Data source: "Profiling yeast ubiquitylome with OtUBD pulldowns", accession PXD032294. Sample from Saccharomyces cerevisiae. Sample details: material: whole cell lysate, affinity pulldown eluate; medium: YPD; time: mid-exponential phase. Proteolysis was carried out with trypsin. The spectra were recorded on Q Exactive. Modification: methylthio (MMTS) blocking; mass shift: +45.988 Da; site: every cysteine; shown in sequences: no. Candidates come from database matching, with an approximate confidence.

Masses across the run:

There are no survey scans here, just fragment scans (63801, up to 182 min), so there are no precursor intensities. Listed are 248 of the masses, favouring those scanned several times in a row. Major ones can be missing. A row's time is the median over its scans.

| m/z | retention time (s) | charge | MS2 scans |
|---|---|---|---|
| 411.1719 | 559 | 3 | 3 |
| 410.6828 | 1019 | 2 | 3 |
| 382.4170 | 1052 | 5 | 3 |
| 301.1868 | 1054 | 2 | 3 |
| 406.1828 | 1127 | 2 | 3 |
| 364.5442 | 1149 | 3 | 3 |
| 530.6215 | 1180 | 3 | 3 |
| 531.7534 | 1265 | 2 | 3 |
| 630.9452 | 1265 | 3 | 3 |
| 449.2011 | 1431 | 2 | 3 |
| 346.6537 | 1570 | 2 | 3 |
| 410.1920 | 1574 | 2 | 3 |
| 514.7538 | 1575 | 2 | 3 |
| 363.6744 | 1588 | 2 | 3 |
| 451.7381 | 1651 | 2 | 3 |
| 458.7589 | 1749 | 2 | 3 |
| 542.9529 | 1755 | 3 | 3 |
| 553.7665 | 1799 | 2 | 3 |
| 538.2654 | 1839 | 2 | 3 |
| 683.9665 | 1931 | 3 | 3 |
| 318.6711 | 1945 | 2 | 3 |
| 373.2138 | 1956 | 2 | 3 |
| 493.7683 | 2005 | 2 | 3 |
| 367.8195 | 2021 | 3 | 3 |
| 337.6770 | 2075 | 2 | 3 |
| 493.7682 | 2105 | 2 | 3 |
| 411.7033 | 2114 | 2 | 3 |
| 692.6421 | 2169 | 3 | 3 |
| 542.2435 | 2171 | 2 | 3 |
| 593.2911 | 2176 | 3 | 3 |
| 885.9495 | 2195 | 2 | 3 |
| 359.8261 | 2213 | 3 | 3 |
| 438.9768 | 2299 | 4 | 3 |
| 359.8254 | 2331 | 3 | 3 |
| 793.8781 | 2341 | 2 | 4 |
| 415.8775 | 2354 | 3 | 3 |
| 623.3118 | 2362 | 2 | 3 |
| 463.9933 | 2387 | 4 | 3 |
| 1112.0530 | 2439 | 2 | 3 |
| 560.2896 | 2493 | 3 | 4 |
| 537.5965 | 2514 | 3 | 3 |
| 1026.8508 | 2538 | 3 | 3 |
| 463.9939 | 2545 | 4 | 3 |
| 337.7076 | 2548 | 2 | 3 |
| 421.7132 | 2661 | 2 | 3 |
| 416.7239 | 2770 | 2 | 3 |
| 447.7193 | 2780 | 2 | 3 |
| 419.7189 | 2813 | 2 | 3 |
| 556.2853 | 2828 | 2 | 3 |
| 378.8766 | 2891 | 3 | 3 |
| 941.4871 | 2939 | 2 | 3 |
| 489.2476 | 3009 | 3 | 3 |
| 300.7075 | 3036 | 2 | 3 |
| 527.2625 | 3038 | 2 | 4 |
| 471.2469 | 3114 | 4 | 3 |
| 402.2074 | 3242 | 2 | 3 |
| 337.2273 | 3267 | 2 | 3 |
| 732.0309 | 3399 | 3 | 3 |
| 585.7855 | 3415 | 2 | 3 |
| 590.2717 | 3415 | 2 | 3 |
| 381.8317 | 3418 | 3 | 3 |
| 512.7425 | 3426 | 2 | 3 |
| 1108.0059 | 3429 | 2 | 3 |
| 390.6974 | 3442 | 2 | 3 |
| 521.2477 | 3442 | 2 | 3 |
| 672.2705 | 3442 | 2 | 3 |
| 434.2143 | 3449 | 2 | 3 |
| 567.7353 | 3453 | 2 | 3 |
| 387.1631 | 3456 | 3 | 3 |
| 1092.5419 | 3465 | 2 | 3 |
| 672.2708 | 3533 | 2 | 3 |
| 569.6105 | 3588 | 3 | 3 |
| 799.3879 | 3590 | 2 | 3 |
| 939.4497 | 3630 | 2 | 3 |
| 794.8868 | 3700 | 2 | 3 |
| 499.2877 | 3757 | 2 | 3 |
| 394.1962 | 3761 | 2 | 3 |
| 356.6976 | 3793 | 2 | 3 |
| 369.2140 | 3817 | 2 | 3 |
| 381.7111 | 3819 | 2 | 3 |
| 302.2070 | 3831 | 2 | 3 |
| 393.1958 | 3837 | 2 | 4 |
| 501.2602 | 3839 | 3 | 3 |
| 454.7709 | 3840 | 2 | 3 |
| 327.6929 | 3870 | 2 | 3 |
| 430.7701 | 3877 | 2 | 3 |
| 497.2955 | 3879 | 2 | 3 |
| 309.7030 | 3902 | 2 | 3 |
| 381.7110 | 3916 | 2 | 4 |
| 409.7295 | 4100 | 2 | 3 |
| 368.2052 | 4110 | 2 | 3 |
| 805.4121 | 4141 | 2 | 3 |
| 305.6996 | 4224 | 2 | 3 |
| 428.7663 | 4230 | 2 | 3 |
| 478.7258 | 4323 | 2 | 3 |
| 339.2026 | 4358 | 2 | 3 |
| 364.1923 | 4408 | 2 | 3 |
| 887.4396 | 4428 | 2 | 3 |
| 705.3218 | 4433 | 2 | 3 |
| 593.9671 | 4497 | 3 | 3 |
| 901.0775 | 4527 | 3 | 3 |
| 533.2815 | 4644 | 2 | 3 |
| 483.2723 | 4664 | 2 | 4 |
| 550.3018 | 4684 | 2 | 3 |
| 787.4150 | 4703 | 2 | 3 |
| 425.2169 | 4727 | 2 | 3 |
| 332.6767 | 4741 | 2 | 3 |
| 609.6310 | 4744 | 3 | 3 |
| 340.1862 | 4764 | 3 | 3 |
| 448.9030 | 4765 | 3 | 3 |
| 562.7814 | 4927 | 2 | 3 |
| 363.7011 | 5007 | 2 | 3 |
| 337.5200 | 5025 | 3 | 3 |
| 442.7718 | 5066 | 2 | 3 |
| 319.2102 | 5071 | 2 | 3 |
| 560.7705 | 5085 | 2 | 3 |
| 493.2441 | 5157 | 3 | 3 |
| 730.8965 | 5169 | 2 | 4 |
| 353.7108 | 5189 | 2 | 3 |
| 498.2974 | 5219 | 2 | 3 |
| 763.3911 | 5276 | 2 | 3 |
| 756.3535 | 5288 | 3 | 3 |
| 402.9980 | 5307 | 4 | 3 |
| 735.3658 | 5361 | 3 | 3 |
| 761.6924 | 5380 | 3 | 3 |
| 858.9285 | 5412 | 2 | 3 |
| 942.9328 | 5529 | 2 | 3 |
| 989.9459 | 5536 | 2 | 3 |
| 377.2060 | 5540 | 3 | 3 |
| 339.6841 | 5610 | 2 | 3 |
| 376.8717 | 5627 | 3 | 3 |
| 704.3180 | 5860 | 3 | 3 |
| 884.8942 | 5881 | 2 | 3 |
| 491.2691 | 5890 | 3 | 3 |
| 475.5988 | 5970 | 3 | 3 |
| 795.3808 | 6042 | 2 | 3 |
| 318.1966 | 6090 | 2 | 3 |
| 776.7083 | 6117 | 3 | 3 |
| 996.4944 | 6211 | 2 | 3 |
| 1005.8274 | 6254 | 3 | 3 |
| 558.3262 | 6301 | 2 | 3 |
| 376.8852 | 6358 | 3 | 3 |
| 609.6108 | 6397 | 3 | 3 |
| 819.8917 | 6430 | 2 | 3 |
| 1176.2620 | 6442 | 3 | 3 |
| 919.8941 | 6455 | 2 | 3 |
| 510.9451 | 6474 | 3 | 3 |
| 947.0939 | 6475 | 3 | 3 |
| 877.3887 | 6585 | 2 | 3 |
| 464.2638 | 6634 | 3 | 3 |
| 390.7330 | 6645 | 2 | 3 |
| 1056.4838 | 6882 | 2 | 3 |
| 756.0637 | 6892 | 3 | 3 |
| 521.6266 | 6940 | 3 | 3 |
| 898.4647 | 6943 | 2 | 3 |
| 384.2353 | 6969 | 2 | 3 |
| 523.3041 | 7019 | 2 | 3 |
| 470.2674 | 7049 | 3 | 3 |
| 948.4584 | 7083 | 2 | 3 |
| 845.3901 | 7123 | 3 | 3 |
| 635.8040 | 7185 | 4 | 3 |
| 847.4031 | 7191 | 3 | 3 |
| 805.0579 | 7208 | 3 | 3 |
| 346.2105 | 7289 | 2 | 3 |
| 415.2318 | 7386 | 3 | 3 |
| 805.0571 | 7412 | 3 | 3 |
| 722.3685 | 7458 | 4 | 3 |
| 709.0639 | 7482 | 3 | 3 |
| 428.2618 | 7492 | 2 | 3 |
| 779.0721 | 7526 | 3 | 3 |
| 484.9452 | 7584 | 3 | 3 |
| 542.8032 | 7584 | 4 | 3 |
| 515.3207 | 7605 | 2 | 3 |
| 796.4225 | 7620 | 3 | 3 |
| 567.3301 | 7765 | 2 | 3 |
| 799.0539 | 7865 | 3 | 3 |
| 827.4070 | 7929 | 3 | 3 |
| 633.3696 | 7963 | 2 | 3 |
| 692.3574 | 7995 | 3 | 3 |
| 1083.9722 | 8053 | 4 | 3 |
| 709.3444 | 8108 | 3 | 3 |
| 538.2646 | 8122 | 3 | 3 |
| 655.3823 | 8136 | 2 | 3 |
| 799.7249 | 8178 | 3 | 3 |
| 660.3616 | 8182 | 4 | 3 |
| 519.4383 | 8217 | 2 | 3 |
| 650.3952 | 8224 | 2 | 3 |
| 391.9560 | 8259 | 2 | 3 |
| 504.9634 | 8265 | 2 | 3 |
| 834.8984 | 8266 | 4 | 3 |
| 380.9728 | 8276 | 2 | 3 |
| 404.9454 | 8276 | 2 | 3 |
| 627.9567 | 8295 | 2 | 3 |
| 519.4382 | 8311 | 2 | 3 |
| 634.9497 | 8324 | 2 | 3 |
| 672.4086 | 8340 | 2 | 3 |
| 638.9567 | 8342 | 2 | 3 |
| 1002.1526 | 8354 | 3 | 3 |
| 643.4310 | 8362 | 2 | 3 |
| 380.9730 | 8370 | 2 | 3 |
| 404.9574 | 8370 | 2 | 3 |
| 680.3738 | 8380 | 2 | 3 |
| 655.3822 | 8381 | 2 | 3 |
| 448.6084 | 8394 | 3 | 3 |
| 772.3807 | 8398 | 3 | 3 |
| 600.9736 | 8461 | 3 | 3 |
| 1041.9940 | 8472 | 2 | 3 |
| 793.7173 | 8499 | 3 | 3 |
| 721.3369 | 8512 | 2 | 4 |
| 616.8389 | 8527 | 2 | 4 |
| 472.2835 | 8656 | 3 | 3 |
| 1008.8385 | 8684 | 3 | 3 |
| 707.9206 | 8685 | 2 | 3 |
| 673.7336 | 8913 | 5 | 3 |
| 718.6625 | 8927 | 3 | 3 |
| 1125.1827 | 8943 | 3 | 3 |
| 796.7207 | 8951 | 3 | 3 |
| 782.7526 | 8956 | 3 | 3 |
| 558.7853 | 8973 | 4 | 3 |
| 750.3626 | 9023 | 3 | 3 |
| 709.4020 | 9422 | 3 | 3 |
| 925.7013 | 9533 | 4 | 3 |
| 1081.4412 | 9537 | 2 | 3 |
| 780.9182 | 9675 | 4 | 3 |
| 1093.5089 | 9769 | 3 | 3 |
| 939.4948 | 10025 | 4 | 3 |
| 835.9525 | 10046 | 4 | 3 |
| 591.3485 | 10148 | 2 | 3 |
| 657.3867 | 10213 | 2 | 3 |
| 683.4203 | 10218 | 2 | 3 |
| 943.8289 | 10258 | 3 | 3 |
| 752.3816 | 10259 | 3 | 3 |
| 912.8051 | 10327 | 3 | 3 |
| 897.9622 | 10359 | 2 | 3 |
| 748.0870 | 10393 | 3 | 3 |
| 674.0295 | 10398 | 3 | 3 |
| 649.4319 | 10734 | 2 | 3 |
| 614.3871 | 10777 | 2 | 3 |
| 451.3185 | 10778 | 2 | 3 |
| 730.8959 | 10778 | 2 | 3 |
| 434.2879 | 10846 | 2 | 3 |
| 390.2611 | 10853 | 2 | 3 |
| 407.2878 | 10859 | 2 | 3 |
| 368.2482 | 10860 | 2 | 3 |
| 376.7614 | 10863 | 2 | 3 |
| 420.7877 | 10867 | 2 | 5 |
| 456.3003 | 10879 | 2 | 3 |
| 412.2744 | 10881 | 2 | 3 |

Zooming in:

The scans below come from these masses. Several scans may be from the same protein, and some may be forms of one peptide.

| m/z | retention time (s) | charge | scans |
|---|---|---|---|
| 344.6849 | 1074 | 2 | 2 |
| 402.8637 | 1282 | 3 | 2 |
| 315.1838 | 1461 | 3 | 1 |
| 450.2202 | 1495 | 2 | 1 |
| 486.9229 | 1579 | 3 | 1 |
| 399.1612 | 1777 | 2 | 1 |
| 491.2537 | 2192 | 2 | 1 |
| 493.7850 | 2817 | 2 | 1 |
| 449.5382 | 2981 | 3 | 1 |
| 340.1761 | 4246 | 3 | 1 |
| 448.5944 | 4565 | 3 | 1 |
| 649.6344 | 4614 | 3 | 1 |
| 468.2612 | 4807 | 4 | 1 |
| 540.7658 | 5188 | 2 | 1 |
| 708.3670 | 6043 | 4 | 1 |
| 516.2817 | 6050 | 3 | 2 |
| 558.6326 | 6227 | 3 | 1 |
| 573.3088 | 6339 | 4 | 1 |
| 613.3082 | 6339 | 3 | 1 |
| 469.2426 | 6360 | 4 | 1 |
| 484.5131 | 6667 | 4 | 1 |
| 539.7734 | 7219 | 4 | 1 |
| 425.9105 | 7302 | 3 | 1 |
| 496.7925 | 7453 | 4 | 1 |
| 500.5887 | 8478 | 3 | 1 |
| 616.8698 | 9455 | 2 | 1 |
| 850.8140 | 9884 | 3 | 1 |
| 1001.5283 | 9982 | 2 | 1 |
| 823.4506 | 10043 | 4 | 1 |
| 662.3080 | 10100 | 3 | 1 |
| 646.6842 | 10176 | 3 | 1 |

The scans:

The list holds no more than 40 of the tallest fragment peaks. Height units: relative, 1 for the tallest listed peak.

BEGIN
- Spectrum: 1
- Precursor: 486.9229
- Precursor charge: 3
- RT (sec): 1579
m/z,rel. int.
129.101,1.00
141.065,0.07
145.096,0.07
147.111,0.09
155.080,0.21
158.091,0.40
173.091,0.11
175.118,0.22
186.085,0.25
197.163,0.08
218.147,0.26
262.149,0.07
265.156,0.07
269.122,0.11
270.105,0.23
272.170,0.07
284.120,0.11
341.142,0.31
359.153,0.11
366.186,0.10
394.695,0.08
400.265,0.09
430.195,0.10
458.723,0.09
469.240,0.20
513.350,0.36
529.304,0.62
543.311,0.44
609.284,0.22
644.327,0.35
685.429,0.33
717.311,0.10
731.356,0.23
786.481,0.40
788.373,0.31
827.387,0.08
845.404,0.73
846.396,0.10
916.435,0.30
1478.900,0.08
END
Annotation: {"147.111": "y1", "400.265": "y3", "529.304": "y4", "265.156": "y4(2+)", "644.327": "y5", "731.356": "y6", "366.186": "y6(2+)", "788.373": "y7", "394.695": "y7(2+)", "845.404": "y8", "916.435": "y9", "458.723": "y9(2+)", "609.284": "y12(2+)", "543.311": "b5", "129.101": "y1-H2O", "827.387": "y8-H2O", "186.085": "internal AGG", "359.153": "internal TEAG"}
Peptide: KLATEAGGSDERPK, probability 99%

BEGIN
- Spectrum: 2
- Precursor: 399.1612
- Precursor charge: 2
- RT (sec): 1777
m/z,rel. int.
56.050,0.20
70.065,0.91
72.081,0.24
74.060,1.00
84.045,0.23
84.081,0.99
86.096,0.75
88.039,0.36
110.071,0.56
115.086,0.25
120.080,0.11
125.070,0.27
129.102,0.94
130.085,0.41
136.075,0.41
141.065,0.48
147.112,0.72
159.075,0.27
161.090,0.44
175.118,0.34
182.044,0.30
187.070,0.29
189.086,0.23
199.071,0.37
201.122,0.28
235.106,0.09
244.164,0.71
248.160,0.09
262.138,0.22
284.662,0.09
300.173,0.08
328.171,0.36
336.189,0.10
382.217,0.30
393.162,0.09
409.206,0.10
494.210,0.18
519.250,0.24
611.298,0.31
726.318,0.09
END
Annotation: {"147.112": "y1", "244.164": "y2", "393.162": "y3", "494.210": "y4", "189.086": "b2", "129.102": "y1-H2O", "130.085": "y1-NH3", "74.060": "a1", "161.090": "a2", "70.065": "immonium P", "84.081": "immonium K-NH3", "88.039": "immonium D"}
Peptide: TSDTCPK, probability 99%

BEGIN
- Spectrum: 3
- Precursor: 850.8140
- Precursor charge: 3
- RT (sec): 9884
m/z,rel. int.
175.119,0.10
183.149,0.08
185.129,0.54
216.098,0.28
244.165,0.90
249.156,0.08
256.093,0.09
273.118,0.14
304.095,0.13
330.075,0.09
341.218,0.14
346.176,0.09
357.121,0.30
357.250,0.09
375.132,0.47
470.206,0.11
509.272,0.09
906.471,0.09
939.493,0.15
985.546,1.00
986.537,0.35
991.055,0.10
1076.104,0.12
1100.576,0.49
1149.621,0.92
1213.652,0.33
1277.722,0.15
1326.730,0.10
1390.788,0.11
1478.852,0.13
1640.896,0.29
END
Annotation: {"244.165": "y2", "357.250": "y3", "939.493": "y8", "1149.621": "y10", "1277.722": "y11", "1390.788": "y12", "1640.896": "y14", "991.055": "y17(2+)", "1076.104": "y19(2+)", "185.129": "b2", "216.098": "internal SQ", "273.118": "internal SQG", "341.218": "internal INL"}
Peptide: LASQGINLLYSLKPLFFSSNLPK, probability 90%

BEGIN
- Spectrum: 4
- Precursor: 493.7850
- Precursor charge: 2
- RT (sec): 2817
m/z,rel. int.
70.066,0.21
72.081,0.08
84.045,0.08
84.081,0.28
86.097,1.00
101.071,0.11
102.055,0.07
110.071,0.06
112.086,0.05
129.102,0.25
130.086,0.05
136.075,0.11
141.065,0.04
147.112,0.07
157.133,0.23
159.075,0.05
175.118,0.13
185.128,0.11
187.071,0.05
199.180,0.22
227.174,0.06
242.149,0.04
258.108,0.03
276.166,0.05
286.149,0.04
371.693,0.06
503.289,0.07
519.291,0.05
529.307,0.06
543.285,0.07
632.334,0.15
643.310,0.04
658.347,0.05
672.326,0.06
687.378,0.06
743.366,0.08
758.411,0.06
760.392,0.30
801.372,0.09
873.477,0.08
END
Annotation: {"175.118": "y1", "276.166": "y2", "503.289": "y4", "632.334": "y5", "760.392": "y6", "873.477": "y7", "227.174": "b2", "743.366": "y6-NH3", "371.693": "y6-H2O(2+)", "199.180": "a2", "242.149": "internal LQ", "258.108": "internal QE", "72.081": "immonium V", "84.045": "immonium E-H2O", "86.097": "immonium L/I", "101.071": "immonium Q", "102.055": "immonium E", "112.086": "immonium R-NH3"}
Peptide: ILQEQVTR, probability 99%

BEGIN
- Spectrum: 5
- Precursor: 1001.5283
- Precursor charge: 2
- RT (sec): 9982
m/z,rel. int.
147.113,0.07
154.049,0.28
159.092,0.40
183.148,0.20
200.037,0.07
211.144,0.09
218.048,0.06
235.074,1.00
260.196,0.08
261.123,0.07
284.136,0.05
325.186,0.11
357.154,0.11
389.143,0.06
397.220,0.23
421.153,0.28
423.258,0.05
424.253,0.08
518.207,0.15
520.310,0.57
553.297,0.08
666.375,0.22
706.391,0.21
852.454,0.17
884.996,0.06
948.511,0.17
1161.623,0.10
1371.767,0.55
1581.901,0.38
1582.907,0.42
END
Annotation: {"147.113": "y1", "260.196": "y2", "423.258": "y3", "520.310": "y4", "706.391": "y5", "948.511": "y7", "1161.623": "y9", "1371.767": "y11", "1581.901": "y13", "235.074": "b2", "421.153": "b3", "518.207": "b4", "357.154": "b3-CH4SO", "183.148": "internal PL-CO", "211.144": "internal PL", "261.123": "internal PY", "284.136": "internal WP", "325.186": "internal PLN", "397.220": "internal WPL", "424.253": "internal PLNV", "553.297": "internal PLNVE", "159.092": "immonium W", "1582.907": "y13+i"}
Peptide: SM[+15.9949]WPLPLNVELWPYIK, probability 99%

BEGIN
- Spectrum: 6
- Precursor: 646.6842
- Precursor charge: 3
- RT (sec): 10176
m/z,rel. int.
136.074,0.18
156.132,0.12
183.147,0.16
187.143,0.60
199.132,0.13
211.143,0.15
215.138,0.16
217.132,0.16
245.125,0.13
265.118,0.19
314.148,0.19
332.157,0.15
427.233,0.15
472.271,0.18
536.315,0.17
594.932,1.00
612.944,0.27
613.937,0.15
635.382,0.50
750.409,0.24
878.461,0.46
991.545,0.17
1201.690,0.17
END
Annotation: {"536.315": "y4", "635.382": "y5", "750.409": "y6", "878.461": "y7", "991.545": "y8", "1201.690": "y10", "265.118": "a2", "314.148": "internal PFS-H2O", "332.157": "internal PFS", "136.074": "immonium Y"}
Peptide: EYPFSIPILQDVTFLR, probability 90%

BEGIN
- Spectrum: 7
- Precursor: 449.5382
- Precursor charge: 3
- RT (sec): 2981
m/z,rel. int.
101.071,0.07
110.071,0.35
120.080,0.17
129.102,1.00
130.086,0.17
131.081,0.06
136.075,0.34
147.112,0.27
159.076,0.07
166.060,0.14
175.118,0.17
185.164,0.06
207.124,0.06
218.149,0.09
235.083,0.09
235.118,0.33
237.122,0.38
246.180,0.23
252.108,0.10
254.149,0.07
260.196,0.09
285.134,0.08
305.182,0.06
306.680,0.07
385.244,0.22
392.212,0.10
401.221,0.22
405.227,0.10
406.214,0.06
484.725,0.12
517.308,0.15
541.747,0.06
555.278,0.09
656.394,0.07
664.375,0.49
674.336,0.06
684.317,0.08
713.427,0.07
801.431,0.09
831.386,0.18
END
Annotation: {"147.112": "y1", "218.149": "y2", "305.182": "y3", "392.212": "y4", "555.278": "y5", "684.317": "y6", "831.386": "y7", "484.725": "y8(2+)", "541.747": "y9(2+)", "129.102": "y1-H2O", "130.086": "y1-NH3", "237.122": "a2", "110.071": "immonium H", "120.080": "immonium F", "136.075": "immonium Y"}
Peptide: TYNHFEYSSAK, probability 99%

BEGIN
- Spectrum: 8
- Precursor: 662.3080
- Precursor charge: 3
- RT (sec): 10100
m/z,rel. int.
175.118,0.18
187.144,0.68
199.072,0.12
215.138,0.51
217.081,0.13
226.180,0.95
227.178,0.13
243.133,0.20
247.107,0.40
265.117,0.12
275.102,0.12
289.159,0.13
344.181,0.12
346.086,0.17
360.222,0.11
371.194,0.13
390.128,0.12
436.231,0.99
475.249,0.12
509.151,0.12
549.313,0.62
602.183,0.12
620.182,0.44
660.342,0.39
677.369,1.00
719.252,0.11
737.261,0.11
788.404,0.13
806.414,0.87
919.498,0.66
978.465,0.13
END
Annotation: {"175.118": "y1", "289.159": "y2", "436.231": "y3", "549.313": "y4", "677.369": "y5", "806.414": "y6", "919.498": "y7", "737.261": "b6", "660.342": "y5-NH3", "788.404": "y6-H2O", "275.102": "b2-H2O", "390.128": "b3-H2O", "620.182": "b5-H2O", "719.252": "b6-H2O", "265.117": "a2", "199.072": "internal SE-H2O", "215.138": "internal EI-CO", "217.081": "internal SE", "243.133": "internal EI", "346.086": "internal DDD", "371.194": "internal LEQ", "509.151": "internal YDDD"}
Peptide: EYDDDVSEILEQLFNR, probability 99%

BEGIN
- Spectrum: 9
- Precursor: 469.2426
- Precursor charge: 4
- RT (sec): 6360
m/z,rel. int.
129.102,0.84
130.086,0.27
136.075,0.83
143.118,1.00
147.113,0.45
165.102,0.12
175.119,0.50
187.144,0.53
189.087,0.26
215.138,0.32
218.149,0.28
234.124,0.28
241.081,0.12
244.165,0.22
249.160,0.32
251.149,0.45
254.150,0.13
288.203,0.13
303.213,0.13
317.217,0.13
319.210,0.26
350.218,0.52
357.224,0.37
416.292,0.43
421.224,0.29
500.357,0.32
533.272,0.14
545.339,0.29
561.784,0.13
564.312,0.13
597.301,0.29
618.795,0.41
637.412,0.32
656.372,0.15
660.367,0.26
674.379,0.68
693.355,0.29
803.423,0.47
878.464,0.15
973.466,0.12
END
Annotation: {"147.113": "y1", "303.213": "y2", "416.292": "y3", "545.339": "y4", "674.379": "y5", "803.423": "y6", "597.301": "y9(2+)", "350.218": "b3", "129.102": "y1-H2O", "130.086": "y1-NH3", "656.372": "y5-H2O"}
Peptide: VLHMLSENFEEEIRK, probability 99%

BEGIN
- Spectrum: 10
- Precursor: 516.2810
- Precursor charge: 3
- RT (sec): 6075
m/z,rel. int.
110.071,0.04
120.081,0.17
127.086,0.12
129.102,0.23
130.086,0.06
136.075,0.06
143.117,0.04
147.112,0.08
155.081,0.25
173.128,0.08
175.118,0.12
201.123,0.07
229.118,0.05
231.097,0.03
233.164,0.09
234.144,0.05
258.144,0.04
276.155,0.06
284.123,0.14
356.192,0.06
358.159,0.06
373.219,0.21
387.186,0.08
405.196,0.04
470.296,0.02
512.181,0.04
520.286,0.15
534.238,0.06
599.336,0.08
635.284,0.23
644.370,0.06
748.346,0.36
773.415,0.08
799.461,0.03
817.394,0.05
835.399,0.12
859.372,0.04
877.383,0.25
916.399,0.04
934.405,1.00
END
Annotation: {"147.112": "y1", "276.155": "y2", "405.196": "y3", "534.238": "y4", "635.284": "y5", "835.399": "y7", "470.296": "b4", "599.336": "b5", "799.461": "b7", "129.102": "y1-H2O", "130.086": "y1-NH3", "258.144": "y2-H2O", "387.186": "y3-H2O", "817.394": "y7-H2O"}
Peptide: LKLDEISLTEEEK, probability 99%

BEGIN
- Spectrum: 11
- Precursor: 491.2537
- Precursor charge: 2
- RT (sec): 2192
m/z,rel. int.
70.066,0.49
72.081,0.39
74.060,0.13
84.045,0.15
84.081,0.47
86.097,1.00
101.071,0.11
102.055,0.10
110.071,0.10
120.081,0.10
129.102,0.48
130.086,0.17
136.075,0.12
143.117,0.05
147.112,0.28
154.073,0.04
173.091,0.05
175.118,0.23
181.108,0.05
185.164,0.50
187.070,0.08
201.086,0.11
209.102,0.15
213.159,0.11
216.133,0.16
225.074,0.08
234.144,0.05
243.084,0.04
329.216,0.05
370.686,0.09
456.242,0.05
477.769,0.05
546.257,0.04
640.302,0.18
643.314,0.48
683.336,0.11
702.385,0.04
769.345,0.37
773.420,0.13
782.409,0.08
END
Annotation: {"175.118": "y1", "640.302": "y5", "769.345": "y6", "213.159": "b2", "456.242": "b4", "185.164": "a2", "72.081": "immonium V", "74.060": "immonium T", "84.045": "immonium E-H2O", "86.097": "immonium L/I", "102.055": "immonium E", "136.075": "immonium Y"}
Peptide: VIENTYSR, probability 99%

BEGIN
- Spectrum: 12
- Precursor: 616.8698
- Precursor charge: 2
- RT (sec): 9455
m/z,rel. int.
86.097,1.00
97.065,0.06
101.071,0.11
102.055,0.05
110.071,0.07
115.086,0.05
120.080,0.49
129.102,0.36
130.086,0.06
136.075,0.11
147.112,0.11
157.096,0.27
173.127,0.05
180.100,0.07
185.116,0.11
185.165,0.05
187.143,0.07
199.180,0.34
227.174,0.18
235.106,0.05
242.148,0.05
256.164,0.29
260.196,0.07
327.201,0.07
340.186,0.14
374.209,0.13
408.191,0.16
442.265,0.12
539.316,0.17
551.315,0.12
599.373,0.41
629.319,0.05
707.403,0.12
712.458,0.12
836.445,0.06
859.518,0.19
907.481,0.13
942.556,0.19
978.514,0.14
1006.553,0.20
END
Annotation: {"147.112": "y1", "260.196": "y2", "599.373": "y5", "712.458": "y6", "859.518": "y7", "1006.553": "y8", "227.174": "b2", "374.209": "b3", "129.102": "y1-H2O", "130.086": "y1-NH3", "942.556": "y8-CH4SO", "551.315": "y9-H2O(2+)", "199.180": "a2", "340.186": "internal PIE", "408.191": "internal LM[+15.9949]F", "86.097": "immonium L/I", "102.055": "immonium E", "120.080": "immonium F"}
Peptide: LLM[+15.9949]FLPIELK, probability 99%

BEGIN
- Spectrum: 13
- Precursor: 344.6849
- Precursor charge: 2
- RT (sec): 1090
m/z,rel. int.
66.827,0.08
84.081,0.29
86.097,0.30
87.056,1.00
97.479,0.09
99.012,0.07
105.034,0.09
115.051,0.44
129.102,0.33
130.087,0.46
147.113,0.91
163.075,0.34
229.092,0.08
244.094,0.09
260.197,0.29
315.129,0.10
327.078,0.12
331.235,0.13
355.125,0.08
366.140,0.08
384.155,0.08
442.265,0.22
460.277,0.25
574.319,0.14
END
Annotation: {"147.113": "y1", "260.197": "y2", "331.235": "y3", "460.277": "y4", "574.319": "y5", "115.051": "b2", "229.092": "b3", "129.102": "y1-H2O", "130.087": "y1-NH3", "442.265": "y4-H2O", "87.056": "a2", "244.094": "internal NE", "315.129": "internal NEA", "84.081": "immonium K-NH3", "86.097": "immonium L/I"}
Peptide: GGNEAIK, probability 99%

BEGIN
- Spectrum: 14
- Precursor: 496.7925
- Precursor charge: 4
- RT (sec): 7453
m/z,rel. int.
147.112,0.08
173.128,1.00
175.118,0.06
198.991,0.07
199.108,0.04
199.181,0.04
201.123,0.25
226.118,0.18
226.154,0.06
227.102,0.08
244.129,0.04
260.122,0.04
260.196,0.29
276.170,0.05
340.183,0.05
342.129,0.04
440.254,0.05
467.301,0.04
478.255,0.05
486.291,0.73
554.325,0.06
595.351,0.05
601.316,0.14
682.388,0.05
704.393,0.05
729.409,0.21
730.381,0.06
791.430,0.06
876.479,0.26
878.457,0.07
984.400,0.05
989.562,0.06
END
Annotation: {"147.112": "y1", "260.196": "y2", "486.291": "y4", "601.316": "y5", "729.409": "y6", "876.479": "y7", "989.562": "y8", "201.123": "b2", "554.325": "b5", "173.128": "a2", "199.108": "internal PE-CO", "226.118": "internal PQ", "226.154": "internal KP", "227.102": "internal PE", "244.129": "internal KD", "276.170": "internal FK", "340.183": "internal PEL", "342.129": "internal DPE"}
Peptide: SIKPQLQSLLFKDPELK, probability 99%

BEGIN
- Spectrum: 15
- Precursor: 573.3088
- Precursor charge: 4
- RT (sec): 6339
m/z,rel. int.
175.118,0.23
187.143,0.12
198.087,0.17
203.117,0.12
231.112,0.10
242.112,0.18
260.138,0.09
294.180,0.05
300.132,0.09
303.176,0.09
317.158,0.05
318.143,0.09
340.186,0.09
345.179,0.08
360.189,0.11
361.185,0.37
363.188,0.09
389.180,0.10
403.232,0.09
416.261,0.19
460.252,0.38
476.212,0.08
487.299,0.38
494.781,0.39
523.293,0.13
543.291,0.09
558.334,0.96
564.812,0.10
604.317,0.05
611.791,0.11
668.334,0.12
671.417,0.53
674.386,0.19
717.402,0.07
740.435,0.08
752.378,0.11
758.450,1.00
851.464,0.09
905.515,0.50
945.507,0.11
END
Annotation: {"175.118": "y1", "460.252": "y4", "674.386": "y6", "611.791": "b10(2+)", "668.334": "b11(2+)", "752.378": "b13(2+)"}
Peptide: RKDHEINEAELPALTLPTSR, probability 90%

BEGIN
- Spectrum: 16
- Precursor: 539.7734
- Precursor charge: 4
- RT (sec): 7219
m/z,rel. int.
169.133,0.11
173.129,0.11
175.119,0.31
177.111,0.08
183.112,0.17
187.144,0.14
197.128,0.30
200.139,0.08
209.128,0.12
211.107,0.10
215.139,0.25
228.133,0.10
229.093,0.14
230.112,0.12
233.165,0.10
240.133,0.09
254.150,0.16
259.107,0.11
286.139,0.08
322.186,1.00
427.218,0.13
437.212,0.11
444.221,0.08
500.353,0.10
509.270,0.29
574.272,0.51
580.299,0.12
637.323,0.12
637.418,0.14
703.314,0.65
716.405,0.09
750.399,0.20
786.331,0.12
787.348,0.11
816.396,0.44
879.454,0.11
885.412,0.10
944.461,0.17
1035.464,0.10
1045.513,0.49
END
Annotation: {"175.119": "y1", "322.186": "y2", "437.212": "y3", "574.272": "y4", "703.314": "y5", "816.396": "y6", "944.461": "y7", "1045.513": "y8", "228.133": "b2", "211.107": "b2-NH3", "200.139": "a2", "187.144": "internal LT-CO", "197.128": "internal LT-H2O", "215.139": "internal LT", "229.093": "internal NN", "230.112": "internal TQ", "286.139": "internal DAV"}
Peptide: INNENKDAVLTQIEHDFR, probability 99%

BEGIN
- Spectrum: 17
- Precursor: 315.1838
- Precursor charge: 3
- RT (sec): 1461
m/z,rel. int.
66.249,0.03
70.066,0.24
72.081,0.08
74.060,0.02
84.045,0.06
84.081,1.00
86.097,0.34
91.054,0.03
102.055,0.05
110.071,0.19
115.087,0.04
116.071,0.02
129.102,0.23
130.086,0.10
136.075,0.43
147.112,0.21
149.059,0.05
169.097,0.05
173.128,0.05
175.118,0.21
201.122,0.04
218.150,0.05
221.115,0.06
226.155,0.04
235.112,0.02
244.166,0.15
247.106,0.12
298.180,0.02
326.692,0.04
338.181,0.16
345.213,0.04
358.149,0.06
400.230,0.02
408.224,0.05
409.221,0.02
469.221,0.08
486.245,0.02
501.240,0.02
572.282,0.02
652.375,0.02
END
Annotation: {"147.112": "y1", "74.060": "y1(2+)", "244.166": "y2", "345.213": "y3", "298.180": "y5(2+)", "652.375": "y6", "326.692": "y6(2+)", "408.224": "y7(2+)", "486.245": "b4", "129.102": "y1-H2O", "130.086": "y1-NH3", "226.155": "y2-H2O", "469.221": "b4-NH3", "235.112": "b4-NH3(2+)", "358.149": "internal YGH", "409.221": "internal GHLT", "70.066": "immonium P", "84.081": "immonium K-NH3", "86.097": "immonium L/I", "110.071": "immonium H", "136.075": "immonium Y"}
Peptide: KYGHLTPK, probability 99%

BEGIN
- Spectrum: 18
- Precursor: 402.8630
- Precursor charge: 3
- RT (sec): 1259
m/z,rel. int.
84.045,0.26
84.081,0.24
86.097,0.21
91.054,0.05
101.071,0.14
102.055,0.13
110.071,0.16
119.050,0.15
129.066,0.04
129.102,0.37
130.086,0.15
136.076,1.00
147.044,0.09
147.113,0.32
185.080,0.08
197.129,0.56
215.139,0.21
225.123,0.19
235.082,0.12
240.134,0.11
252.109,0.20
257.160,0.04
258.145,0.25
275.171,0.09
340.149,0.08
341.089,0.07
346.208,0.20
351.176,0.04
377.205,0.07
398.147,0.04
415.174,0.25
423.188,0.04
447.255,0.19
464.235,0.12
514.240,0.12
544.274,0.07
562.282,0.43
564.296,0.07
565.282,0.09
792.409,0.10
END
Annotation: {"147.113": "y1", "377.205": "y3", "464.235": "y4", "565.282": "y5", "792.409": "y7", "415.174": "b3", "514.240": "b4", "129.102": "y1-H2O", "130.086": "y1-NH3", "258.145": "y2-H2O", "398.147": "b3-NH3", "351.176": "internal NHV", "84.045": "immonium Q-NH3", "84.081": "immonium K-NH3", "101.071": "immonium Q", "110.071": "immonium H", "136.076": "immonium Y"}
Peptide: YNHVQTSTQ[+0.9840]K, probability 25% or YNHVQ[+0.9840]TSTQK, probability 10% or another sequence or form, probability 65%

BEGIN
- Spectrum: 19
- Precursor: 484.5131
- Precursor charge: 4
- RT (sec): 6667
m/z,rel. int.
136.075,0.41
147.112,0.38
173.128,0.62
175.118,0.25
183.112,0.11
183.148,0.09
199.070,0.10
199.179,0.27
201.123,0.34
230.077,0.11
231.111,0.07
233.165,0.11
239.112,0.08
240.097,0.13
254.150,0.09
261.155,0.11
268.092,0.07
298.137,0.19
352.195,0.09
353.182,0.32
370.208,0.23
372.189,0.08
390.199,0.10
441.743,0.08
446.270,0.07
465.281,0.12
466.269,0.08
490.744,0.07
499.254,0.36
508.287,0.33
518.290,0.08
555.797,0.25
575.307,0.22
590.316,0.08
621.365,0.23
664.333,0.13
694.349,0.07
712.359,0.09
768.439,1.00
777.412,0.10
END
Annotation: none
Peptide: unassigned

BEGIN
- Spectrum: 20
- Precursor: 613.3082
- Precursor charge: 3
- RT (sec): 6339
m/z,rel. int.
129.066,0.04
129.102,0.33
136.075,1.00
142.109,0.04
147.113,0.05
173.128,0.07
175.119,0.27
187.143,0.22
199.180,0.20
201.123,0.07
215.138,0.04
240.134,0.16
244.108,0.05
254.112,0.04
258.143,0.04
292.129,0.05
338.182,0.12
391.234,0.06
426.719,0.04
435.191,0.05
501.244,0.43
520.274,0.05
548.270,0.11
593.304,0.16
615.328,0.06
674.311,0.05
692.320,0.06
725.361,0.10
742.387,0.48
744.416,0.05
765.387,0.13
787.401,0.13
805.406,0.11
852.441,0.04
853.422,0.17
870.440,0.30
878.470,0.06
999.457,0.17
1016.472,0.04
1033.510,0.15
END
Annotation: {"175.119": "y1", "338.182": "y2", "501.244": "y3", "742.387": "y5", "870.440": "y6", "1033.510": "y7", "258.143": "b2", "692.320": "b6", "805.406": "b7", "725.361": "y5-NH3", "853.422": "y6-NH3", "1016.472": "y7-NH3", "240.134": "b2-H2O", "674.311": "b6-H2O", "787.401": "b7-H2O", "292.129": "internal YQ", "548.270": "internal PSSYL", "136.075": "immonium Y"}
Peptide: EKPSSYLYQQLYYR, probability 99%

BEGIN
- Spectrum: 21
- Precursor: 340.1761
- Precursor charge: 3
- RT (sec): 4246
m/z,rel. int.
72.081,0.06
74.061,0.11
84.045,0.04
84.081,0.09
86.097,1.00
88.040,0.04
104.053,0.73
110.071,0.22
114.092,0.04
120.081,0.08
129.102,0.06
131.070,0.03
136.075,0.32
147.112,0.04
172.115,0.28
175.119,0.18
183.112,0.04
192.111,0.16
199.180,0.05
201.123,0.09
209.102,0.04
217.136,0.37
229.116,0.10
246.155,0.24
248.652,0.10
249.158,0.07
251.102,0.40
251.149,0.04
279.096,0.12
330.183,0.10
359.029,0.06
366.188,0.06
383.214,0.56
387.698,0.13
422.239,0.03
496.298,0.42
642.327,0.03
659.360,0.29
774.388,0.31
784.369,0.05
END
Annotation: {"175.119": "y1", "246.155": "y2", "383.214": "y3", "192.111": "y3(2+)", "496.298": "y4", "248.652": "y4(2+)", "659.360": "y5", "330.183": "y5(2+)", "774.388": "y6", "387.698": "y6(2+)", "366.188": "y3-NH3", "217.136": "a2", "201.123": "internal ID-CO", "209.102": "internal HA", "229.116": "internal ID", "251.102": "internal DY-CO", "251.149": "internal LH", "279.096": "internal DY", "86.097": "immonium L/I", "88.040": "immonium D", "104.053": "immonium M", "110.071": "immonium H", "136.075": "immonium Y"}
Peptide: MIDYLHAR, probability 99%

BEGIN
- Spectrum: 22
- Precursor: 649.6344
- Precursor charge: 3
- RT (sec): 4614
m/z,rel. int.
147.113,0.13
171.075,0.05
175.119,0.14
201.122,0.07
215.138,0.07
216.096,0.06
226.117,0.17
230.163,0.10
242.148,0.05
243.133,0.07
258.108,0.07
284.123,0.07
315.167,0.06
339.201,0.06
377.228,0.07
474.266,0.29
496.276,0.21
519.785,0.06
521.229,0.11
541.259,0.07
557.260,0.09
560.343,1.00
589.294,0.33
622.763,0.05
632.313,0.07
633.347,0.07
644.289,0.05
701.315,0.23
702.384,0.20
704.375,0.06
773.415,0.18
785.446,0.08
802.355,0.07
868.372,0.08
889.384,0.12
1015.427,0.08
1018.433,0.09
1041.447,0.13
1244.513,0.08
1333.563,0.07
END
Annotation: {"175.119": "y1", "557.260": "y5", "644.289": "y6", "701.315": "y7", "802.355": "y8", "889.384": "y9", "1018.433": "y10", "1333.563": "y13", "258.108": "b3-H2O"}
Peptide: SSTPQISDIESTGSGGMHR, probability 90%

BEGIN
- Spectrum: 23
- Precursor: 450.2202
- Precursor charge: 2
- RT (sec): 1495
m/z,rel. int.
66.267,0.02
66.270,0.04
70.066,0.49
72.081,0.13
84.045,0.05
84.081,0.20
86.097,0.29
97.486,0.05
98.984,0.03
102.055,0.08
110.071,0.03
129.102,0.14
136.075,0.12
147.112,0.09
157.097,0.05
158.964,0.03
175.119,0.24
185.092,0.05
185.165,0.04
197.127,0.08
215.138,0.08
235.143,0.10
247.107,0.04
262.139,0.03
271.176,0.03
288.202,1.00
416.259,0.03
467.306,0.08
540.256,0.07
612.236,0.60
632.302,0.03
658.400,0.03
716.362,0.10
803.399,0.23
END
Annotation: {"175.119": "y1", "288.202": "y2", "632.302": "y5", "612.236": "b5", "271.176": "y2-NH3", "84.045": "a1", "86.097": "immonium L/I"}
Peptide: [-17.0265]-QRDNDIR, probability 95%

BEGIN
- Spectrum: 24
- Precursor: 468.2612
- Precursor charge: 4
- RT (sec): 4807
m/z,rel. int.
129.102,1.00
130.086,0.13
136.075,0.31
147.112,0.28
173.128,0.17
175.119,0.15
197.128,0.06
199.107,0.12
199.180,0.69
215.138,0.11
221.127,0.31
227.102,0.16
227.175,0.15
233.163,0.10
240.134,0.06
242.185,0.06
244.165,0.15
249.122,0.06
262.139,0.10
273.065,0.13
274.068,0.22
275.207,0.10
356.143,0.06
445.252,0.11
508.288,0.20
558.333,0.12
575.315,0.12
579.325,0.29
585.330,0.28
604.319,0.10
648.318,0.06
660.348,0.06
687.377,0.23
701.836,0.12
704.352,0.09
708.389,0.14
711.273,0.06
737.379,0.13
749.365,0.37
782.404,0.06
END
Annotation: {"147.112": "y1", "275.207": "y2", "648.318": "y5", "749.365": "y6", "701.836": "y12(2+)", "227.175": "b2", "129.102": "y1-H2O", "130.086": "y1-NH3", "199.180": "a2", "356.143": "internal PEE"}
Peptide: LILKPEENALTDEEKK, probability 90%

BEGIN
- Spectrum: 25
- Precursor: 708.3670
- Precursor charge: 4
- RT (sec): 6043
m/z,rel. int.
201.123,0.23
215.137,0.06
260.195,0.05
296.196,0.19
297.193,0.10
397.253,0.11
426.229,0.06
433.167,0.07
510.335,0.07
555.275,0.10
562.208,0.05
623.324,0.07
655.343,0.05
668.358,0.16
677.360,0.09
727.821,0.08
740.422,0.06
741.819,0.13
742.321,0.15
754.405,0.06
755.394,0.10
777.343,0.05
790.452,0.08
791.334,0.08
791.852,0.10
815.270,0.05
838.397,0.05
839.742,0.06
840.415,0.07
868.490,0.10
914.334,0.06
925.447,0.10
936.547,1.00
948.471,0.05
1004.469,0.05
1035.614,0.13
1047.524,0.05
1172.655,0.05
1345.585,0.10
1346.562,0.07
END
Annotation: {"260.195": "y2", "397.253": "y3", "510.335": "y4", "740.422": "y6", "936.547": "y8", "1035.614": "y9", "1172.655": "y10", "838.397": "y15(2+)", "925.447": "y17(2+)", "839.742": "y23(3+)", "201.123": "b2", "868.490": "b8", "296.196": "b3-H2O", "426.229": "b8-NH3(2+)", "215.137": "internal TI", "297.193": "internal PAK", "555.275": "internal PAKEE", "668.358": "internal PAKEEI", "677.360": "internal PVTEIH"}
Peptide: VTIPAKEEISSSDDDAHVPVTEIHLK, probability 90%

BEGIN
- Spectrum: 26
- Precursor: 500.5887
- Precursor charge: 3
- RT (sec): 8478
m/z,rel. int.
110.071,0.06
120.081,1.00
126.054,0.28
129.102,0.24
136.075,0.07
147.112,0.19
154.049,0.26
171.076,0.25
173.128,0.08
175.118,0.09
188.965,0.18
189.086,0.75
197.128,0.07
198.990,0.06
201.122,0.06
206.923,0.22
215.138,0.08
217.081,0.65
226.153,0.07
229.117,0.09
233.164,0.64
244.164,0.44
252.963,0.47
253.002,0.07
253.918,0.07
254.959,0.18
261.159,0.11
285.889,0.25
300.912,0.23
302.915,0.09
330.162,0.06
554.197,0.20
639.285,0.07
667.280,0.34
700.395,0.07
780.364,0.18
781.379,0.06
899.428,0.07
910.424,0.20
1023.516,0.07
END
Annotation: {"147.112": "y1", "244.164": "y2", "910.424": "y7", "1023.516": "y8", "217.081": "b2", "330.162": "b3", "129.102": "y1-H2O", "226.153": "y2-H2O", "189.086": "a2", "554.197": "internal DDWH", "110.071": "immonium H", "120.081": "immonium F"}
Peptide: SELFLDDWHIPK, probability 90%

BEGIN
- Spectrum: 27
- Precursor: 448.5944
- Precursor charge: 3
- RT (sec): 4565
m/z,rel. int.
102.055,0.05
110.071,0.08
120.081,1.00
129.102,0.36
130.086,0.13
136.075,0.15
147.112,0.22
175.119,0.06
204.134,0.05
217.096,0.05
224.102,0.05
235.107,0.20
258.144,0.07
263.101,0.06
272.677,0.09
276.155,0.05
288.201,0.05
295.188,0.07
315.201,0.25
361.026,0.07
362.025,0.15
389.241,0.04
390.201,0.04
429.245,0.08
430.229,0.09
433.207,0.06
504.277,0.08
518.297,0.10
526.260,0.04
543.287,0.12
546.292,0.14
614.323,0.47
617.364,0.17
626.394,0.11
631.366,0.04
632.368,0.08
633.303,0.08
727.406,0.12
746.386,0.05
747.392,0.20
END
Annotation: {"147.112": "y1", "315.201": "y3", "429.245": "y4", "543.287": "y5", "614.323": "y6", "727.406": "y7", "504.277": "b4", "617.364": "b5", "129.102": "y1-H2O", "130.086": "y1-NH3", "526.260": "y5-NH3", "258.144": "internal KE", "390.201": "internal EFL", "518.297": "internal KEFL", "102.055": "immonium E", "120.081": "immonium F"}
Peptide: VKEFLIANNPAK, probability 99%

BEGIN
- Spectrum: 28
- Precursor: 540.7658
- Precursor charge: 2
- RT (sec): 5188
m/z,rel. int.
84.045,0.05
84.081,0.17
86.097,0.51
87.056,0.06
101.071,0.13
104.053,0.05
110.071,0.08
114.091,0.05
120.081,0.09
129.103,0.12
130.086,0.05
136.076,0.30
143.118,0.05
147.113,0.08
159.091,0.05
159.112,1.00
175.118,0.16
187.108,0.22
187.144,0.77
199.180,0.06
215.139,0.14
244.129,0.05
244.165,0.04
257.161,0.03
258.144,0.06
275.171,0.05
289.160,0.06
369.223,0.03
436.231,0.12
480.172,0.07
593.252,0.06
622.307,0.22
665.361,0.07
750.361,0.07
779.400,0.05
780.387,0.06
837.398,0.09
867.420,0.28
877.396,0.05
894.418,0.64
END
Annotation: {"175.118": "y1", "289.160": "y2", "436.231": "y3", "622.307": "y4", "750.361": "y5", "837.398": "y6", "894.418": "y7", "187.108": "b2", "244.129": "b3", "877.396": "y7-NH3", "159.112": "a2", "84.045": "immonium Q-NH3", "87.056": "immonium N", "101.071": "immonium Q", "120.081": "immonium F", "159.091": "immonium W"}
Peptide: SVGSQWFNR, probability 99%

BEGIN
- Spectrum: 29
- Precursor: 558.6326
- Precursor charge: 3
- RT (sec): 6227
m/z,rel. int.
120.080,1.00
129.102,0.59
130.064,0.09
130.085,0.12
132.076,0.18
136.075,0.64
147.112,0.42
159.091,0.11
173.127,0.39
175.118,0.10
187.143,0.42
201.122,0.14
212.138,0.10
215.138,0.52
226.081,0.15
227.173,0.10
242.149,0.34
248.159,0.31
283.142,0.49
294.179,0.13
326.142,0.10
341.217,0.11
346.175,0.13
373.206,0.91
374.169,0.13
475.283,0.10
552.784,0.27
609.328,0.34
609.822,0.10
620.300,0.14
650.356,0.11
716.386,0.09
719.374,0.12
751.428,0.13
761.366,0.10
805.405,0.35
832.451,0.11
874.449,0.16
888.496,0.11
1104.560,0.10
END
Annotation: {"147.112": "y1", "248.159": "y2", "475.283": "y4", "751.428": "y6", "888.496": "y7", "1104.560": "y9", "552.784": "y9(2+)", "609.328": "y10(2+)", "716.386": "y12(2+)", "129.102": "y1-H2O", "130.085": "y1-NH3", "226.081": "b2-NH3", "326.142": "b3-H2O", "341.217": "internal LNI", "136.075": "immonium Y"}
Peptide: NQTILSEHYLNITK, probability 99%

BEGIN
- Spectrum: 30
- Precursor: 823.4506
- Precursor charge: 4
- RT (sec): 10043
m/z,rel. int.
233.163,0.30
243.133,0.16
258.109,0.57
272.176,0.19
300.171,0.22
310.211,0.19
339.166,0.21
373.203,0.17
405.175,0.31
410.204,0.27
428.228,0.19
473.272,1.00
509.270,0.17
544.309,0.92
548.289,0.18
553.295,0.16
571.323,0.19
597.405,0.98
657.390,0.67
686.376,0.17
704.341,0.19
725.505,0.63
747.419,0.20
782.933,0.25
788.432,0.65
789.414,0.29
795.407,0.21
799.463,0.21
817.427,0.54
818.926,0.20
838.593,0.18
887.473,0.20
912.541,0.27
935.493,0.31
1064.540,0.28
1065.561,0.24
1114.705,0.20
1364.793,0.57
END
Annotation: {"597.405": "y5", "725.505": "y6", "838.593": "y7", "1114.705": "y9", "1364.793": "y11", "747.419": "y12(2+)", "782.933": "y13(2+)", "300.171": "b2", "428.228": "b3", "704.341": "b5", "817.427": "b6", "272.176": "a2", "310.211": "internal LPV", "405.175": "internal QEF", "553.295": "internal PVLEN"}
Peptide: WIQEFLPVLENQNLAESYEFIKPLVIR with an M+2 precursor, probability 85% or another sequence or form, probability 15%

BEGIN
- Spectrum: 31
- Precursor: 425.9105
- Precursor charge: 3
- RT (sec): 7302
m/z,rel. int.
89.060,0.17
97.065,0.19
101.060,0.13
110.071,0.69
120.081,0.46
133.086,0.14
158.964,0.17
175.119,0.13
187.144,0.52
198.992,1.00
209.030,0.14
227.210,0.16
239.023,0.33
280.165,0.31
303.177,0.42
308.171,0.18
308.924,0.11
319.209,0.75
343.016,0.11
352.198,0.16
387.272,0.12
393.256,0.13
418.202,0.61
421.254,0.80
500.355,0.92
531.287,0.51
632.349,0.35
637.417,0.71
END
Annotation: {"175.119": "y1", "303.177": "y3", "418.202": "y4", "531.287": "y5", "308.171": "b3", "421.254": "b4", "632.349": "b6", "393.256": "a4", "110.071": "immonium H"}
Peptide: HGLIPNLLDAGR, probability 99%

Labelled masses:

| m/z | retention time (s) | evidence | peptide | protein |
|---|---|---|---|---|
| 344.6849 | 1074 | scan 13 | GGNEAIK | MRH1 (or a close relative) |
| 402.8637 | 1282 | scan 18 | YNHVQTSTQ[+0.9840]K (only a guess) | MRH1 (or a close relative), if the peptide is right |
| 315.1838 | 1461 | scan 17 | KYGHLTPK | DGK1 |
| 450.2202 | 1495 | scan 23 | [-17.0265]-QRDNDIR | MRH1 |
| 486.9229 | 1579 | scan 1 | KLATEAGGSDERPK | RSC4 |
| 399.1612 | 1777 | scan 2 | TSDTCPK | TY1B-ER2 (or a close relative) |
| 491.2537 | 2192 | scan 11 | VIENTYSR | FOB1 |
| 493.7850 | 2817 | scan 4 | ILQEQVTR | GDB1 |
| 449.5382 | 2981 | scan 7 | TYNHFEYSSAK | MNN11 |
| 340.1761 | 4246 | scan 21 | MIDYLHAR | URA7 |
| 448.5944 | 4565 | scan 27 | VKEFLIANNPAK | TRM732 |
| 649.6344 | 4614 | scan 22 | SSTPQISDIESTGSGGMHR | TY1B-ER2 (or a close relative) |
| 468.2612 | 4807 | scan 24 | LILKPEENALTDEEKK | MNN11 |
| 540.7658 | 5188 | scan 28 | SVGSQWFNR | MNN11 |
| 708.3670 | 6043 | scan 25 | VTIPAKEEISSSDDDAHVPVTEIHLK | DGK1 |
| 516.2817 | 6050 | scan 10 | LKLDEISLTEEEK | URA7 |
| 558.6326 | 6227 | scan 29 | NQTILSEHYLNITK | HCA4 (or a close relative) |
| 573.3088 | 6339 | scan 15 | RKDHEINEAELPALTLPTSR | HCA4 (or a close relative) |
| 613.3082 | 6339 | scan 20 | EKPSSYLYQQLYYR | GDB1 |
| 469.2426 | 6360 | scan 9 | VLHMLSENFEEEIRK | TRM732 |
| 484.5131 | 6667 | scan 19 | no label | - |
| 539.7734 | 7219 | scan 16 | INNENKDAVLTQIEHDFR | TRM732 |
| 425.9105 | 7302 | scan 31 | HGLIPNLLDAGR | GDB1 |
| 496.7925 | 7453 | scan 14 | SIKPQLQSLLFKDPELK | HCA4 (or a close relative) |
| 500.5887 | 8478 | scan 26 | SELFLDDWHIPK | RSC4 |
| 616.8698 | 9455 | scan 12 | LLM[+15.9949]FLPIELK | CSF1 |
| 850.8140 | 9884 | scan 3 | LASQGINLLYSLKPLFFSSNLPK | CSF1 |
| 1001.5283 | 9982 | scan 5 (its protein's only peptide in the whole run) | SM[+15.9949]WPLPLNVELWPYIK | COS2 (rests on one peptide) |
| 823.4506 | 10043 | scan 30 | WIQEFLPVLENQNLAESYEFIKPLVIR with an M+2 precursor | MNN11 |
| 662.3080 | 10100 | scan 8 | EYDDDVSEILEQLFNR | GDB1 |
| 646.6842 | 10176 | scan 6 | EYPFSIPILQDVTFLR | TRM732 |

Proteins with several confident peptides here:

- Scans 1 and 26: 2 peptides of Chromatin structure-remodeling complex subunit RSC4 (RSC4, Q02206). These scans cover residues 7-20 and 46-57 of its 625 residues.
- Scans 2 and 22: 2 peptides of Transposon Ty1-ER2 Gag-Pol polyprotein (TY1B-ER2, Q03619). These scans cover residues 1004-1022 and 1114-1120 of its 1755 residues. Each could also come from a close relative.
- Scans 3 and 12: 2 peptides of Protein CSF1 (CSF1, Q12150). These scans cover residues 220-229 and 1888-1910 of its 2958 residues.
- Scans 4, 8, 20 and 31: 4 peptides of Glycogen debranching enzyme (GDB1, Q06625). These scans cover residues 410-425, 1117-1128, 1158-1165 and 1467-1480 of its 1536 residues.
- Scans 6, 9, 16 and 27: 4 peptides of tRNA (32-2'-O)-methyltransferase regulator TRM732 (TRM732, Q03496). These scans cover residues 17-46, 470-485 and 947-961 of its 1420 residues.
- Scans 7, 24, 28 and 30: 4 peptides of Probable alpha-1,6-mannosyltransferase MNN11 (MNN11, P46985). These scans cover residues 16-24, 115-130, 198-224 and 280-290 of its 422 residues.
- Scans 10 and 21: 2 peptides of CTP synthase 1 (URA7, P28274). These scans cover residues 260-280 of its 579 residues.
- Scans 13 and 23: 2 peptides of Protein MRH1 (MRH1, Q12117). These scans cover residues 11-17 and 195-201 of its 320 residues. 1 of the peptides could also come from a close relative. Scan 18 may belong here too.
- Scans 14, 15 and 29: 3 peptides of ATP-dependent RNA helicase HCA4 (HCA4, P20448). These scans cover residues 428-444, 542-555 and 571-590 of its 770 residues. Each could also come from a close relative.
- Scans 17 and 25: 2 peptides of CTP-dependent diacylglycerol kinase 1 (DGK1, Q12382). These scans cover residues 35-60 and 186-193 of its 290 residues.